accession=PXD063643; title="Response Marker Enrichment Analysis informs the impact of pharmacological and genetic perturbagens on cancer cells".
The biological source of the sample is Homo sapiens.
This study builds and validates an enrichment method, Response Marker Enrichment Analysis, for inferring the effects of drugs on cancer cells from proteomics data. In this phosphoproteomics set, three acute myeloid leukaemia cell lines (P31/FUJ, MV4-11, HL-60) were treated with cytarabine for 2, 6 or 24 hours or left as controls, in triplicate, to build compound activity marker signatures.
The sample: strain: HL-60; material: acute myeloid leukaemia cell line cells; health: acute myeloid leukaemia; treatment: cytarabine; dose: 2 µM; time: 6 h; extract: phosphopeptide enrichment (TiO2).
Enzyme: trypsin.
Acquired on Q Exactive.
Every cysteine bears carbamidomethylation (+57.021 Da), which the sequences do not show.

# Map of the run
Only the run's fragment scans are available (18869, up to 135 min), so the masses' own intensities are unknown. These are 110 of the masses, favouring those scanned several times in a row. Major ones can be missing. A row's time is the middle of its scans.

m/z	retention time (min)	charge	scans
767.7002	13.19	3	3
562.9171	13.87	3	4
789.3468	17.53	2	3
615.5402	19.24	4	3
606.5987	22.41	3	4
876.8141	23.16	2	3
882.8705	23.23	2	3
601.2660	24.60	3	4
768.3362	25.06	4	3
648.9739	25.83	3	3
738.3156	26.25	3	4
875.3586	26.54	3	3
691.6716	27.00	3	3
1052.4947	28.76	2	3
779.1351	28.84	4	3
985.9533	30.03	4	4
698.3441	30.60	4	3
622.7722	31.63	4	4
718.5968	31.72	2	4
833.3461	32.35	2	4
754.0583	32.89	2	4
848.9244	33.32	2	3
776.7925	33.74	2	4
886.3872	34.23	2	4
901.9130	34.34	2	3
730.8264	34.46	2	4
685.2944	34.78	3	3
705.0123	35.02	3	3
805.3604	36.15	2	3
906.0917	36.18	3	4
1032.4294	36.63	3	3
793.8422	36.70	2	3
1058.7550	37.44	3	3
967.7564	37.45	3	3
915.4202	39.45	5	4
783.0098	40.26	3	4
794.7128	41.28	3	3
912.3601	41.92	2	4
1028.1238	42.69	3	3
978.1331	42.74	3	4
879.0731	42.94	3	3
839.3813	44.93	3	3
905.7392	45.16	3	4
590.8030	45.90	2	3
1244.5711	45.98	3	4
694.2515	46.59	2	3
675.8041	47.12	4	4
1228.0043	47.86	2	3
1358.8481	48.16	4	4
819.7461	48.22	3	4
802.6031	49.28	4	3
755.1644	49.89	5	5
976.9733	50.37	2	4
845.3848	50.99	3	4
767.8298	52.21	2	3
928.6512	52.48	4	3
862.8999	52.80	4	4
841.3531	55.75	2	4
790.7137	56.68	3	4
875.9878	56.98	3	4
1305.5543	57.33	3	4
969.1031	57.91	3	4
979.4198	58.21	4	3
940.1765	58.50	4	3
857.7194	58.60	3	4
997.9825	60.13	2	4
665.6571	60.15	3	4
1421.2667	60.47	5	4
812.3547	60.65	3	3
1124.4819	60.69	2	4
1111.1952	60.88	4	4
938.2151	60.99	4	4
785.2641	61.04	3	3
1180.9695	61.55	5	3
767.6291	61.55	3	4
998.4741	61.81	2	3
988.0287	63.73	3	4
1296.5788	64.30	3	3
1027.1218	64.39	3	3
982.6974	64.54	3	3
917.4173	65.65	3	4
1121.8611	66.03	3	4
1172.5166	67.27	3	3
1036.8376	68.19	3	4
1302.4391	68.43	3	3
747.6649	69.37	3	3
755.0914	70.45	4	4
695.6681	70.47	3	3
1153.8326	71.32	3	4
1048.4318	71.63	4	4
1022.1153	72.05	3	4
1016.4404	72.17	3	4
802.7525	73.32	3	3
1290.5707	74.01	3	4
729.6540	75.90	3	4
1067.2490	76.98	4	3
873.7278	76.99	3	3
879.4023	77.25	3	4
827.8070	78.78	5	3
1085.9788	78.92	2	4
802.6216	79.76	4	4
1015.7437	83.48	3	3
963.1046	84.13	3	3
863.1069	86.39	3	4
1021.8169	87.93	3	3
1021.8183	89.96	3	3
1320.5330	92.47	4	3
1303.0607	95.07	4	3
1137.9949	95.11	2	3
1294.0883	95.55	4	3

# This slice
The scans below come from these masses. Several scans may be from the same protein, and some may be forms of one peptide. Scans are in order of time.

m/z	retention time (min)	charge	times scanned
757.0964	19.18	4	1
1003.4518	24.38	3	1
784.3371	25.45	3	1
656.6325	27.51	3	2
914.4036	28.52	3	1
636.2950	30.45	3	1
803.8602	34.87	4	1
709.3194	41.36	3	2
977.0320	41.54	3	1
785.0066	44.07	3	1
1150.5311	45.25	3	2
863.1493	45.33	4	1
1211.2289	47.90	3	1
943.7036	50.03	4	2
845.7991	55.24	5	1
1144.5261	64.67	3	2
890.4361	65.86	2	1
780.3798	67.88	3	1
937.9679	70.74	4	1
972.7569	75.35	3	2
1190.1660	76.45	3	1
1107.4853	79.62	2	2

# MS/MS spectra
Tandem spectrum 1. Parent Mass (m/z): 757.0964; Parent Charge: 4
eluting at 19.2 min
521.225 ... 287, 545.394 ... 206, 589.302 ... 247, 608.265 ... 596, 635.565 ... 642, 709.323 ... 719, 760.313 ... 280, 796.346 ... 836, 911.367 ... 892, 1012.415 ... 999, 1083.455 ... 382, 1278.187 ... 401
Matched peaks: y5 521.225, y6 608.265, y7 709.323, y8 796.346, y9 911.367, y10 1012.415, y11 1083.455
Match: QEKPAEKPAETPVATS[+79.9663]PTATDSTSGDSSR (0.45); or QEKPAEKPAET[+79.9663]PVATSPTATDSTSGDSSR (0.35); or QEKPAEKPAETPVAT[+79.9663]SPTATDSTSGDSSR (0.05)
From: UV excision repair protein RAD23 homolog B (RAD23B, P54727)

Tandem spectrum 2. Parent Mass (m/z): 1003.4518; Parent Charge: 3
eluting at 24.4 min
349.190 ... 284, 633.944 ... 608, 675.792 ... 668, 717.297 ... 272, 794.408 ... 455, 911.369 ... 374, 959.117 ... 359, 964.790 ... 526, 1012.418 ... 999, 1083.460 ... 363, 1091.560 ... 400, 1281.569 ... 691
Matched peaks: y3 349.190, y9 911.369, y10 1012.418, y11 1083.460, y13 1281.569, b7 794.408, y14-98^2 675.792
Match: [-17.0265]-QEKPAEKPAETPVATS[+79.9663]PTATDSTSGDSSR (0.55); or [-17.0265]-QEKPAEKPAET[+79.9663]PVATSPTATDSTSGDSSR (0.30)
From: UV excision repair protein RAD23 homolog B (RAD23B, P54727)

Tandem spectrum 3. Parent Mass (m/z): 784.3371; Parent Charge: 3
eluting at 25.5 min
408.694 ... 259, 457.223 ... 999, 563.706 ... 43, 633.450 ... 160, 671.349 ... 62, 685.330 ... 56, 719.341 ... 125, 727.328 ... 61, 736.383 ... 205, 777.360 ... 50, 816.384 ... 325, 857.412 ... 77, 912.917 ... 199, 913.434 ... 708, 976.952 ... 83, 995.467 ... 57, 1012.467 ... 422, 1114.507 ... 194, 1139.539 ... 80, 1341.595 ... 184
Matched peaks: y7 719.341, y8 816.384, y8^2 408.694, y9 913.434, y9^2 457.223, y11 1139.539, b10-98 1114.507
Match: TEAQDLCRAS[+79.9663]PEPPGPESSSR (0.35); or T[+79.9663]EAQDLCRASPEPPGPESSSR (0.20)
From: 182 kDa tankyrase-1-binding protein (TNKS1BP1, Q9C0C2), if the peptide is right

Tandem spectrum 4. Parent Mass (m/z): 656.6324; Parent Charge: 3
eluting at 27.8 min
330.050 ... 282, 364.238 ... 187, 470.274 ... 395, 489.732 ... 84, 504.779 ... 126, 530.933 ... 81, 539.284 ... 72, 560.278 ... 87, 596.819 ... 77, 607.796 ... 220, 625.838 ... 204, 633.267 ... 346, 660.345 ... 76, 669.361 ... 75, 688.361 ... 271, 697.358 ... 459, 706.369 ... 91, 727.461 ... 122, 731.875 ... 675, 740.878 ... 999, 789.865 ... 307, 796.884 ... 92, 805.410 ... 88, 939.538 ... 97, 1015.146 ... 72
Matched peaks: y6 727.461, y6^2 364.238, y8 939.538, y8^2 470.274, y15^2 789.865, y9-98^2 504.779, y11-98^2 596.819, y14-98^2 697.358, y15-98^2 740.878
Match: SSSQSGSGPSS[+79.9663]PDSVLRPR (0.80)
From: Leucine-rich repeat and calponin homology domain-containing protein 4 (LRCH4, O75427), if the peptide is right

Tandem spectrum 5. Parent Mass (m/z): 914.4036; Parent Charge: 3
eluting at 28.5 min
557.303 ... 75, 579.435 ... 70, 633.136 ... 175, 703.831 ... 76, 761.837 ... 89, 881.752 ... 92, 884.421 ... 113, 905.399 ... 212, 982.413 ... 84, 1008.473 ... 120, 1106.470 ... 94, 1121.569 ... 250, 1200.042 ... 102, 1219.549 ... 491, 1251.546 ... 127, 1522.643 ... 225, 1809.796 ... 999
Matched peaks: y5 557.303, y10 982.413, y13 1251.546, y16 1522.643, y16^2 761.837, b11 1106.470, b12 1219.549, y10-98 884.421, b11-98 1008.473, b12-98 1121.569, precursor-98^3 881.752
Match: ATAS[+79.9663]PRPSSGNIPSSPTASGGGS[+79.9663]PTSPR (0.25); or ATASPRPSS[+79.9663]GNIPSSPTASGGGS[+79.9663]PTSPR (0.05); or ATASPRPS[+79.9663]SGNIPSSPTASGGGS[+79.9663]PTSPR (0.05); or ATAS[+79.9663]PRPSSGNIPSSPTASGGGSPTS[+79.9663]PR (0.05)
From: Bridging integrator 2 (BIN2, Q9UBW5), if the peptide is right

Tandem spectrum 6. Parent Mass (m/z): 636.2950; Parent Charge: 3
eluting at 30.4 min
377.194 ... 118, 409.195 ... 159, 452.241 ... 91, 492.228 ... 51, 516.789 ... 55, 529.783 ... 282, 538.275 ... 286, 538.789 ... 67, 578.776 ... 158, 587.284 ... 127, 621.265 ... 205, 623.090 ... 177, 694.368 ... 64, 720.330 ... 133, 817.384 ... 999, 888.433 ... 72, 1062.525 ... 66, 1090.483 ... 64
Matched peaks: y3 377.194, y4 492.228, y6 720.330, y7 817.384, y7^2 409.195, y8 888.433, b5 621.265, b10 1090.483
Match: VTRS[+79.9663]PPETAAPVEDMAR (0.65); or VTRSPPET[+79.9663]AAPVEDMAR (0.10); or VT[+79.9663]RSPPETAAPVEDMAR (0.10)
From: SH3 domain-binding protein 1 (SH3BP1, Q9Y3L3) (or a close relative)

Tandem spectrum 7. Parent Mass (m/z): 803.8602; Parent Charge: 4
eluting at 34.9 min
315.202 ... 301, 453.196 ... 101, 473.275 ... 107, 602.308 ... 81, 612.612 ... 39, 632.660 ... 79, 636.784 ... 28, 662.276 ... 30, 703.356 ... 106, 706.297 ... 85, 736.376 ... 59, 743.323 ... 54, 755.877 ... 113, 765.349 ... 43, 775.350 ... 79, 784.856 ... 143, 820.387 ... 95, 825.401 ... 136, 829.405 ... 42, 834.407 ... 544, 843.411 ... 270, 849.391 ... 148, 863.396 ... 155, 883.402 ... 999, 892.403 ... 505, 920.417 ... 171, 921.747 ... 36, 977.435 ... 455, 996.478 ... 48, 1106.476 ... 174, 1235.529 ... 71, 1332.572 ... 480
Matched peaks: y3 315.202, y5 473.275, y6 602.308, y7 703.356, y8 863.396, y9 920.417, y10 977.435, y11 1106.476, y12 1235.529, y13 1332.572, b6 743.323, b14^2 784.856, b15^2 820.387, b17^2 892.403, y18-18^2 849.391, b17-98^2 843.411, b17-18^2 883.402, int PPEE 453.196
Match: KS[+79.9663]SFNVSDVARPEAAGSPPEEGGCTEGTPAK (0.35); or KSS[+79.9663]FNVSDVARPEAAGSPPEEGGCTEGTPAK (0.35); or KSSFNVS[+79.9663]DVARPEAAGSPPEEGGCTEGTPAK (0.20)
From: Rho GTPase-activating protein 45 (ARHGAP45, Q92619)

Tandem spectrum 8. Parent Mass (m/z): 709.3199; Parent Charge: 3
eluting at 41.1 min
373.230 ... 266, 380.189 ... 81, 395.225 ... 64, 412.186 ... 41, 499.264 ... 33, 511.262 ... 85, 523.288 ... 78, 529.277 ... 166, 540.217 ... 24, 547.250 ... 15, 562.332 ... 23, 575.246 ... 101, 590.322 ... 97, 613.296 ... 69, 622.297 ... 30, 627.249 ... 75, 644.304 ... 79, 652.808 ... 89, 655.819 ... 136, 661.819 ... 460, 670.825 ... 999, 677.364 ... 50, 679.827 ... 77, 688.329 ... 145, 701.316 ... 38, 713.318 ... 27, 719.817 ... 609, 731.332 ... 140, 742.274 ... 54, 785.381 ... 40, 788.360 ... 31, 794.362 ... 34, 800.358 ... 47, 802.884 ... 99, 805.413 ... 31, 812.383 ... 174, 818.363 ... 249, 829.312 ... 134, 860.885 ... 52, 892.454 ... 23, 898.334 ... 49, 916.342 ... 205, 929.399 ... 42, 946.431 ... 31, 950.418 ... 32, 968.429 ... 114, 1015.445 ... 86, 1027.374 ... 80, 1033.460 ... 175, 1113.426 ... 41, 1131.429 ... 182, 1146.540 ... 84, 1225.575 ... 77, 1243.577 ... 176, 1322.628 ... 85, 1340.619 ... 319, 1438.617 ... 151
Matched peaks: y4 540.217, y5 627.249, y6 742.274, y7 829.312, y8 916.342, y10 1131.429, y13 1438.617, y13^2 719.817, y16^2 860.885, b6 688.329, b7 785.381, y5-98 529.277, y6-98 644.304, y7-98 731.332, y8-98 818.363, y8-18 898.334, y9-98 946.431, y9-17 1027.374, y10-98 1033.460, y10-18 1113.426, y11-98 1146.540, y12-98 1243.577, y12-98^2 622.297, y13-98^2 670.825, int PPLS 395.225, int PPLSQ 523.288
Match: EYIPGQPPLSQSSDSS[+79.9663]PTR (0.90); or EYIPGQPPLSQSSDSSPT[+79.9663]R (0.10)
From: Bifunctional glutamate/proline--tRNA ligase (EPRS1, P07814)

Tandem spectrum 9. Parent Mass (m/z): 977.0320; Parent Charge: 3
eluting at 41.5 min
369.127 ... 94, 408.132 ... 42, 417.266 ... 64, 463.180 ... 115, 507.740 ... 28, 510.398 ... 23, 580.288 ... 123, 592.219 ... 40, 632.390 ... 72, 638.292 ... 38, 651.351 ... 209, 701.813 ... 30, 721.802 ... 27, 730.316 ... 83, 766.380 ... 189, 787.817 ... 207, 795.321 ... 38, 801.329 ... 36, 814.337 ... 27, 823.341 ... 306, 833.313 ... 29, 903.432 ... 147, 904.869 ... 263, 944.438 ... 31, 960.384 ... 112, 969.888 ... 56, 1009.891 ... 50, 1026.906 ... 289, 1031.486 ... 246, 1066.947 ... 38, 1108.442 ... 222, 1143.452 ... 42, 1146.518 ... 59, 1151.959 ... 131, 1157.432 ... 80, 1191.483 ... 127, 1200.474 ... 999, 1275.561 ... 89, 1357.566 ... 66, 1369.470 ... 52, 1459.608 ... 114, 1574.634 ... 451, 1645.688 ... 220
Matched peaks: y5 651.351, y6 766.380, y7 903.432, y8 1031.486, y9 1146.518, y10 1275.561, y10^2 638.292, y18^2 1157.432, y8-17^2 507.740, y12-98 1459.608, y12-98^2 730.316, y13-98 1574.634, y13-98^2 787.817, y14-98 1645.688, y14-98^2 823.341, y15-98^2 904.869, y17-98^2 1026.906, y18-98^2 1108.442, y19-98^2 1151.959, y20-98^2 1200.474, b23-17^2 1369.470, int PSYD 463.180
Match: EGMNPSYDEYADS[+79.9663]DEDQHDAYLER (0.99)
From: FACT complex subunit SSRP1 (SSRP1, Q08945)

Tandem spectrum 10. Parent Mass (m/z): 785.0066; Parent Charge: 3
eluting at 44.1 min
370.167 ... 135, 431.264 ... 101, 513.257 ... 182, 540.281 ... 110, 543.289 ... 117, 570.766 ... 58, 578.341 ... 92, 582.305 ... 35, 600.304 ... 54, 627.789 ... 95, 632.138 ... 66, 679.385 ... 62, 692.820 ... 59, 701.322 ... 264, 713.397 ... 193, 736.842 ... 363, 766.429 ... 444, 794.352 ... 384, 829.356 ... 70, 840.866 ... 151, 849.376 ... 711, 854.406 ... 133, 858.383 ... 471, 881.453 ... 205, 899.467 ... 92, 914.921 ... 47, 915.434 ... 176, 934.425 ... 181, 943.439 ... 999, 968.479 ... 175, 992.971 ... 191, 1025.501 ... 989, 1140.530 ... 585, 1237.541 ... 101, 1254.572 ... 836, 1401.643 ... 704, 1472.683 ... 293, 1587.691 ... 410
Matched peaks: y4 578.341, y5 679.385, y6 766.429, y7 881.453, y8 968.479, y9 1025.501, y9^2 513.257, y10 1140.530, y10^2 570.766, y11 1254.572, y11^2 627.789, y12 1401.643, y12^2 701.322, y13 1472.683, y13^2 736.842, y14 1587.691, y14^2 794.352, y15^2 858.383, y16^2 914.921, y17^2 943.439, y18^2 992.971, y11-17 1237.541, y15-18^2 849.376, y17-18^2 934.425, b4-98 370.167, b6-98 540.281, b9-98 854.406
Match: SNS[+79.9663]VGIQDAFNDGSDSTFQKR (0.60); or S[+79.9663]NSVGIQDAFNDGSDSTFQKR (0.35)
From: AT-rich interactive domain-containing protein 1A (ARID1A, O14497)

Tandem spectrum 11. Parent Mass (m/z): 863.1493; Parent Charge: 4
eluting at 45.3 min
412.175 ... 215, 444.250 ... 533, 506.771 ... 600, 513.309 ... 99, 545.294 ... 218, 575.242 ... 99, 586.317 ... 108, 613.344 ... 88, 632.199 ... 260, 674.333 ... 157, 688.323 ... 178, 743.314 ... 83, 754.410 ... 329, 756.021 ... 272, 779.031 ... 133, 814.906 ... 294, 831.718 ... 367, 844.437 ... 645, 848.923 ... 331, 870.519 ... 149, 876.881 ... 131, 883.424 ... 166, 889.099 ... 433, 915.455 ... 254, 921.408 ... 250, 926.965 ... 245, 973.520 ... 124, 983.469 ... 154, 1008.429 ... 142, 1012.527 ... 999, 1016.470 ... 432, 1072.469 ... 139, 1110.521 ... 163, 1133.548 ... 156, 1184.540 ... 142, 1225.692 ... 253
Matched peaks: y4 444.250, y5 545.294, y6 674.333, y8 844.437, y10 1012.527, y10^2 506.771, y16^2 848.923, y22^2 1184.540, y26^3 921.408, b6 688.323, y17-98^2 883.424, y18-98^2 926.965
Match: EYIPGQPPLSQSSDSS[+79.9663]PTRNSEPAGLETPEAK (0.70); or EYIPGQPPLSQSSDS[+79.9663]SPTRNSEPAGLETPEAK (0.10)
From: Bifunctional glutamate/proline--tRNA ligase (EPRS1, P07814), if the peptide is right

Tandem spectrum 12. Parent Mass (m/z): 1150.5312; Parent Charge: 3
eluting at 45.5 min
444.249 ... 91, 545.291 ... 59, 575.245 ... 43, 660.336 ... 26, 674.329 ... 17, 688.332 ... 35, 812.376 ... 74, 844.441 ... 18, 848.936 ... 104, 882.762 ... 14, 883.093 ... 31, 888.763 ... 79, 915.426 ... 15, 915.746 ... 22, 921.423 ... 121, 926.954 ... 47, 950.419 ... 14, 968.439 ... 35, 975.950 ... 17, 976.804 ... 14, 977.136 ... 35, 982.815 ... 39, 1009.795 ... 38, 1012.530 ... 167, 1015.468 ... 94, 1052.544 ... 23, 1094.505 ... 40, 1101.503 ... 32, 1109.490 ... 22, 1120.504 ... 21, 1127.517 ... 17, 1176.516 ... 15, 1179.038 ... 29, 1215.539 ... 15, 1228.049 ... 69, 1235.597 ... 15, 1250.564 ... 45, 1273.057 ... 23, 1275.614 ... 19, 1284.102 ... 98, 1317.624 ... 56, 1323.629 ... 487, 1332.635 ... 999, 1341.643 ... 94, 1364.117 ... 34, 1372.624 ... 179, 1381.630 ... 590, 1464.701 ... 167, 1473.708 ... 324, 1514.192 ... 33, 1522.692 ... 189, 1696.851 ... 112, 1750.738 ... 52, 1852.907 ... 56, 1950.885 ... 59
Against scan 8, the neutral mass is about 1323.63 Da heavier. Recurring here: that scan's b6. Shifted by that mass, divided by the ion's charge: scan 8's y5 to 1950.885 (y18 here), y13^2 to 1381.630 (y26^2 here), y16^2 to 1522.692 (y29^2 here).
Matched peaks: y4 444.249, y5 545.291, y6 674.329, y8 844.441, y10 1012.530, y16 1696.851, y16^2 848.936, y18 1950.885, y18^2 975.950, y21^2 1120.504, y23^2 1228.049, y26^2 1381.630, y29^2 1522.692, y29^3 1015.468, b6 688.332, y18-98 1852.907, y18-98^2 926.954, y23-98^2 1179.038, y24-98^2 1235.597, y25-98^2 1284.102, y26-98^2 1332.635, y26-18^2 1372.624, y29-98^2 1473.708, y29-17^2 1514.192, a6 660.336
Match: EYIPGQPPLSQSSDSS[+79.9663]PTRNSEPAGLETPEAK (0.80); or EYIPGQPPLSQSSDS[+79.9663]SPTRNSEPAGLETPEAK (0.10)
From: Bifunctional glutamate/proline--tRNA ligase (EPRS1, P07814)

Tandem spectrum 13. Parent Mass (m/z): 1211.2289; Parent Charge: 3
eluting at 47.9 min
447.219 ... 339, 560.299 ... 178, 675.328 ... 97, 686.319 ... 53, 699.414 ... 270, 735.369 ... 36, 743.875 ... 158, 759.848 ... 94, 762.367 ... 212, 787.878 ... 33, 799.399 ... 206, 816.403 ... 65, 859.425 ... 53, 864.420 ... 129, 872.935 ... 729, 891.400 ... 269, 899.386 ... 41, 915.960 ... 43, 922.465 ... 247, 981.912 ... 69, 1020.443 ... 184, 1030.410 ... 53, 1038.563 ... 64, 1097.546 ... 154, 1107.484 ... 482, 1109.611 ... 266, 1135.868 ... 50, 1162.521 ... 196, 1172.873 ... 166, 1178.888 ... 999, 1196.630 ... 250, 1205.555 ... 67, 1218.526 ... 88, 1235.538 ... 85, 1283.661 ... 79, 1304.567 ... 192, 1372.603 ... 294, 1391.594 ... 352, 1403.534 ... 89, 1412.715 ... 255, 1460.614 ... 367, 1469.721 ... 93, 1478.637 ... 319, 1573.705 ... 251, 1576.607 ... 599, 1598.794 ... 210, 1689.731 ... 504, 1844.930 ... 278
Matched peaks: y5 447.219, y6 560.299, y7 675.328, y8 762.367, y9 891.400, y10 1020.443, y11 1107.484, y12 1235.538, y15 1576.607, y23^2 1218.526, b7 699.414, b10 1038.563, b11 1109.611, b12 1196.630, b13 1283.661, b14 1412.715, b15 1469.721, b15^2 735.369, b16^2 799.399, b17^2 872.935, b18^2 922.465, y13-98 1304.567, y14-98 1391.594, y15-98 1478.637, b17-17^2 864.420, precursor-17^3 1205.555
Match: LIAASSRPNQASSEGQFVVLSSS[+79.9663]QSEESDLGEGGK (0.75); or LIAASSRPNQASSEGQFVVLSS[+79.9663]SQSEESDLGEGGK (0.15)
From: DCC-interacting protein 13-alpha (APPL1, Q9UKG1)

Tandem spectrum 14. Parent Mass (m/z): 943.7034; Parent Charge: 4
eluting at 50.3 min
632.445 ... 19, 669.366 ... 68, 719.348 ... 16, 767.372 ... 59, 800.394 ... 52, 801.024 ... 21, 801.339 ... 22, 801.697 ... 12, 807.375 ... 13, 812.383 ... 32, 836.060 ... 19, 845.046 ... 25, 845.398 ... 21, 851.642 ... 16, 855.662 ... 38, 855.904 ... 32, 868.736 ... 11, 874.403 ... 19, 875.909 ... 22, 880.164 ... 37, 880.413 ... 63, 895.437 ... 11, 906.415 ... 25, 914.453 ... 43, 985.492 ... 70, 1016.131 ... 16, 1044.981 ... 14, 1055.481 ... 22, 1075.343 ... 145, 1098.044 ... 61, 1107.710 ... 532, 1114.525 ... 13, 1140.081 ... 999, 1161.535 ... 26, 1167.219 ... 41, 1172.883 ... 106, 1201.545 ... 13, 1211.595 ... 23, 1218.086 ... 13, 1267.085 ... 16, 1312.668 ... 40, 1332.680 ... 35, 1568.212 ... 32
Matched peaks: y7 669.366, y8 800.394, y9 914.453, y10 985.492, y13 1332.680, y15^2 767.372, y32^3 1172.883, y16-17^2 807.375
Match: AAIPPPVYEEQDRPRS[+79.9663]PTGPSNSFLANMGGTVAHK (0.35); or AAIPPPVY[+79.9663]EEQDRPRSPTGPSNSFLANMGGTVAHK (0.10); or AAIPPPVYEEQDRPRSPTGPS[+79.9663]NSFLANMGGTVAHK (0.10); or AAIPPPVYEEQDRPRSPT[+79.9663]GPSNSFLANMGGTVAHK (0.05)
From: Splicing factor 45 (RBM17, Q96I25), if the peptide is right

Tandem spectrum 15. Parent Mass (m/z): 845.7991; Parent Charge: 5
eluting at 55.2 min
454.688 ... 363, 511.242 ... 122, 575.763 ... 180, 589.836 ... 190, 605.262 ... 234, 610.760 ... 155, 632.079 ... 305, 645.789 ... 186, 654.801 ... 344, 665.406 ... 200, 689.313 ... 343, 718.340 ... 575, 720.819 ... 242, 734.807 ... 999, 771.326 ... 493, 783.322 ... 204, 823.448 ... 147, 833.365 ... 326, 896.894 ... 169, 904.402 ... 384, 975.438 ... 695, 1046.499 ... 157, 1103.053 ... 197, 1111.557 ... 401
Matched peaks: b7 771.326, b8^2 454.688, b9^2 511.242, b10^2 575.763, b12^2 654.801, b13^2 734.807, b14^2 783.322, b16^2 896.894, y6-98 665.406, b11-17^2 610.760, b12-18^2 645.789
Match: DREGPTDHLESACPLNLPLQNNHTAADMYLSPVRS[+79.9663]PK as its M+1 isotope (0.45); or DREGPTDHLESACPLNLPLQNNHTAADMY[+79.9663]LSPVRSPK as its M+1 isotope (0.10)
From: Retinoblastoma-associated protein (RB1, P06400), if the peptide is right

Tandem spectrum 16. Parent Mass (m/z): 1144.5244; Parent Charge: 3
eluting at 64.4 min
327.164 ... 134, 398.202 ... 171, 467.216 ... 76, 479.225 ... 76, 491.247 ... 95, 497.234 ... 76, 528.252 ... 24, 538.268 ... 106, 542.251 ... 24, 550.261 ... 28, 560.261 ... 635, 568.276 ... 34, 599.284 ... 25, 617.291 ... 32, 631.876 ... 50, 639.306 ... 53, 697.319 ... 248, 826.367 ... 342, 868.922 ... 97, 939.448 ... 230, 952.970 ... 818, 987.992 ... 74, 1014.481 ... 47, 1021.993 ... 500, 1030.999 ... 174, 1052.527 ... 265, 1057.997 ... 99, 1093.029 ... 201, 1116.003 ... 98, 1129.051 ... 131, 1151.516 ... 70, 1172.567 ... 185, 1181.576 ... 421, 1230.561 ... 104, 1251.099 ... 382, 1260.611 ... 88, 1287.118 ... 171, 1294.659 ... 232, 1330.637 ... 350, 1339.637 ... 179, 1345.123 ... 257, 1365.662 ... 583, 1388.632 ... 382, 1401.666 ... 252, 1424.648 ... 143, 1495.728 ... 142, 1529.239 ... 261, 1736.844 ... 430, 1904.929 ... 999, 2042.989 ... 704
Matched peaks: -
Match: unknown

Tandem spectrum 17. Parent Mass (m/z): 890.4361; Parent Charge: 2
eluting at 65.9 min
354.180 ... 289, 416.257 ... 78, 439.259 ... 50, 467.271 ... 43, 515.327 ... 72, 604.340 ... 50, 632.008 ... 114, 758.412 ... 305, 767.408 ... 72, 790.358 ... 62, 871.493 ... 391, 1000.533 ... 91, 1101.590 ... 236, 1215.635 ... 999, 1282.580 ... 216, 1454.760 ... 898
Matched peaks: y3 416.257, y4 515.327, y6 758.412, y7 871.493, y8 1000.533, y9 1101.590, y10 1215.635, y13-98 1454.760, b4-98 354.180
Match: NLGS[+79.9663]INTELQDVQRI (0.99)
From: Vesicle-trafficking protein SEC22b (SEC22B, O75396)

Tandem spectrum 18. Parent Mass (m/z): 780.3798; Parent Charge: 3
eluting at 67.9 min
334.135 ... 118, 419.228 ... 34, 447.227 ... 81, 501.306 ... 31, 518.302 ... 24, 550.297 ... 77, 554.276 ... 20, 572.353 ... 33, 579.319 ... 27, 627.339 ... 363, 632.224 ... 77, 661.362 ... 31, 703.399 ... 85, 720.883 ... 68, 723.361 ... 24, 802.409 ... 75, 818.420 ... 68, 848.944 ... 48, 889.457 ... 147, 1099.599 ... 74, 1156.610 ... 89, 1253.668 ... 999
Matched peaks: y4 501.306, y5 572.353, y6 703.399, y7 818.420, y8 889.457, y10 1099.599, y10^2 550.297, y11 1156.610, y12 1253.668, y12^2 627.339, b3-98 334.135, b4-98 447.227, b8-98 802.409
Match: TYS[+79.9663]LVGQAWPGPLADMAPTRK (0.60); or T[+79.9663]YSLVGQAWPGPLADMAPTRK (0.35)
From: Linker for activation of T-cells family member 2 (LAT2, Q9GZY6)

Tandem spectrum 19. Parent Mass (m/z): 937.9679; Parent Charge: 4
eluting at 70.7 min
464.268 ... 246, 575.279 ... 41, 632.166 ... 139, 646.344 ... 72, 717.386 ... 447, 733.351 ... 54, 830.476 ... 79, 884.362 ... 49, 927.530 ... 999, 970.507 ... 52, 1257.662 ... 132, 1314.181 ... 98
Matched peaks: -
Match: none found

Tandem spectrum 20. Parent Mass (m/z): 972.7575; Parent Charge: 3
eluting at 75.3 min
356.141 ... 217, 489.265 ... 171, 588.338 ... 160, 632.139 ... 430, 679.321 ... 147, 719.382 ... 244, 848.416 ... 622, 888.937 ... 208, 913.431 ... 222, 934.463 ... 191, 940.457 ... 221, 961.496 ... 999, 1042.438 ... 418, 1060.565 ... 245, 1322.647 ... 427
Matched peaks: y4 489.265, y5 588.338, y6 719.382, y7 848.416, y8 961.496, y9 1060.565, y11 1322.647, y15^2 888.937, b9-98 1042.438
Match: ES[+79.9663]EKQQDSQPEEVM[+15.9949]DVLEMVENVK (0.55); or ESEKQQDS[+79.9663]QPEEVM[+15.9949]DVLEMVENVK (0.35)
From: Pinin (PNN, Q9H307)

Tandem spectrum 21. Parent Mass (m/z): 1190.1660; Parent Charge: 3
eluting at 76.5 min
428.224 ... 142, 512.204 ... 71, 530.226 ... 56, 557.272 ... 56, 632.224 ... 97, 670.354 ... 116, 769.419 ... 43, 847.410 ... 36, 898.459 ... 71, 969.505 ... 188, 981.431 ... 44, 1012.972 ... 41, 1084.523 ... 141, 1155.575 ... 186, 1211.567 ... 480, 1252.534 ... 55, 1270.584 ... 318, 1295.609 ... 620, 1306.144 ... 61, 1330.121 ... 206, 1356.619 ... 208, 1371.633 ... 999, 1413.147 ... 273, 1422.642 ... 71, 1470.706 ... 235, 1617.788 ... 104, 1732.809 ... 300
Matched peaks: y4 428.224, y5 557.272, y6 670.354, y7 769.419, y8 898.459, y9 969.505, y10 1084.523, y11 1155.575, y12 1270.584, y13 1371.633, y14 1470.706, y15 1617.788, y16 1732.809, y21^2 1211.567, y23^2 1295.609, y25^2 1422.642, y24-98^2 1330.121, b6-98 530.226
Match: ATSSS[+79.9663]NPSS[+79.9663]PAPDWYKDFVTDADAEVLEHSGK (0.25); or ATSS[+79.9663]SNPSS[+79.9663]PAPDWYKDFVTDADAEVLEHSGK (0.20); or ATS[+79.9663]SSNPSS[+79.9663]PAPDWYKDFVTDADAEVLEHSGK (0.20); or AT[+79.9663]SSSNPSS[+79.9663]PAPDWYKDFVTDADAEVLEHSGK (0.15)
From: Transcriptional regulator ATRX (ATRX, P46100)

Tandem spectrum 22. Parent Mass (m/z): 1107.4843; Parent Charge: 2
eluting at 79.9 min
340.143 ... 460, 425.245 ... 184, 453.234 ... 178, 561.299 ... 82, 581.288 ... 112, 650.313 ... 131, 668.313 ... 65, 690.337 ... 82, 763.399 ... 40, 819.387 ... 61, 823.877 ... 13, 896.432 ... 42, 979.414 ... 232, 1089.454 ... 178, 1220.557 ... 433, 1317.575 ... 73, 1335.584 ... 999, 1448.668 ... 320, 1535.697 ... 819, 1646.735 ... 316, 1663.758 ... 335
Matched peaks: y5 561.299, y6 690.337, y7 819.387, y8 979.414, y10 1220.557, y11 1335.584, y12 1448.668, y13 1535.697, y14 1663.758, y9-18 1089.454, y11-18 1317.575, y14-17 1646.735, y14-17^2 823.877, b4-98 453.234, b5-98 581.288, b8-98 896.432
Match: [+42.0106]-S[+79.9663]LDIQSLDIQCEELSDAR (0.99)
From: Ribonuclease inhibitor (RNH1, P13489)

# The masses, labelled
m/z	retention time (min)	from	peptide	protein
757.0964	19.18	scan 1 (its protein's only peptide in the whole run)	QEKPAEKPAETPVATS[+79.9663]PTATDSTSGDSSR (site uncertain)	RAD23B (rests on one peptide)
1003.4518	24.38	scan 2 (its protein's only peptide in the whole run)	[-17.0265]-QEKPAEKPAETPVATS[+79.9663]PTATDSTSGDSSR (site uncertain)	RAD23B (rests on one peptide)
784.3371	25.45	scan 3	TEAQDLCRAS[+79.9663]PEPPGPESSSR (only a guess)	TNKS1BP1, if the peptide is right
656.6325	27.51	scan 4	SSSQSGSGPSS[+79.9663]PDSVLRPR (uncertain)	LRCH4, if the peptide is right
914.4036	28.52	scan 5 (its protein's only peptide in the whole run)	ATAS[+79.9663]PRPSSGNIPSSPTASGGGS[+79.9663]PTSPR (only a guess)	BIN2, if the peptide is right (rests on one peptide)
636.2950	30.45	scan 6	VTRS[+79.9663]PPETAAPVEDMAR (site uncertain)	SH3BP1 (or a close relative)
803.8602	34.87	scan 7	KS[+79.9663]SFNVSDVARPEAAGSPPEEGGCTEGTPAK (site uncertain)	ARHGAP45
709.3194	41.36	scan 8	EYIPGQPPLSQSSDSS[+79.9663]PTR (site uncertain)	EPRS1
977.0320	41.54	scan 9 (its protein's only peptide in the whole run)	EGMNPSYDEYADS[+79.9663]DEDQHDAYLER	SSRP1 (rests on one peptide)
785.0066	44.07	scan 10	SNS[+79.9663]VGIQDAFNDGSDSTFQKR (site uncertain)	ARID1A
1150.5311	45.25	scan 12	EYIPGQPPLSQSSDSS[+79.9663]PTRNSEPAGLETPEAK (site uncertain)	EPRS1
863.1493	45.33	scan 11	EYIPGQPPLSQSSDSS[+79.9663]PTRNSEPAGLETPEAK (uncertain)	EPRS1, if the peptide is right
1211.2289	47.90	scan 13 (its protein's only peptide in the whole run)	LIAASSRPNQASSEGQFVVLSSS[+79.9663]QSEESDLGEGGK (site uncertain)	APPL1 (rests on one peptide)
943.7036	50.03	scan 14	AAIPPPVYEEQDRPRS[+79.9663]PTGPSNSFLANMGGTVAHK (only a guess)	RBM17, if the peptide is right
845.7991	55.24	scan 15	DREGPTDHLESACPLNLPLQNNHTAADMYLSPVRS[+79.9663]PK as its M+1 isotope (only a guess)	RB1, if the peptide is right
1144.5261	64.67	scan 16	unknown	-
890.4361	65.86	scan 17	NLGS[+79.9663]INTELQDVQRI	SEC22B
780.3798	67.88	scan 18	TYS[+79.9663]LVGQAWPGPLADMAPTRK (site uncertain)	LAT2
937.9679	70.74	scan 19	unknown	-
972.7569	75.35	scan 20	ES[+79.9663]EKQQDSQPEEVM[+15.9949]DVLEMVENVK (site uncertain)	PNN
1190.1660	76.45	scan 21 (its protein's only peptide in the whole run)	ATSSS[+79.9663]NPSS[+79.9663]PAPDWYKDFVTDADAEVLEHSGK (site uncertain)	ATRX (rests on one peptide)
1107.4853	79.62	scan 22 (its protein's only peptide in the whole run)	[+42.0106]-S[+79.9663]LDIQSLDIQCEELSDAR	RNH1 (rests on one peptide)

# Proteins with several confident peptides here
- Scans 8 and 12: 2 peptides of Bifunctional glutamate/proline--tRNA ligase (EPRS1, P07814). These scans cover residues 871-902 of its 1512 residues. Scan 11 may belong here too.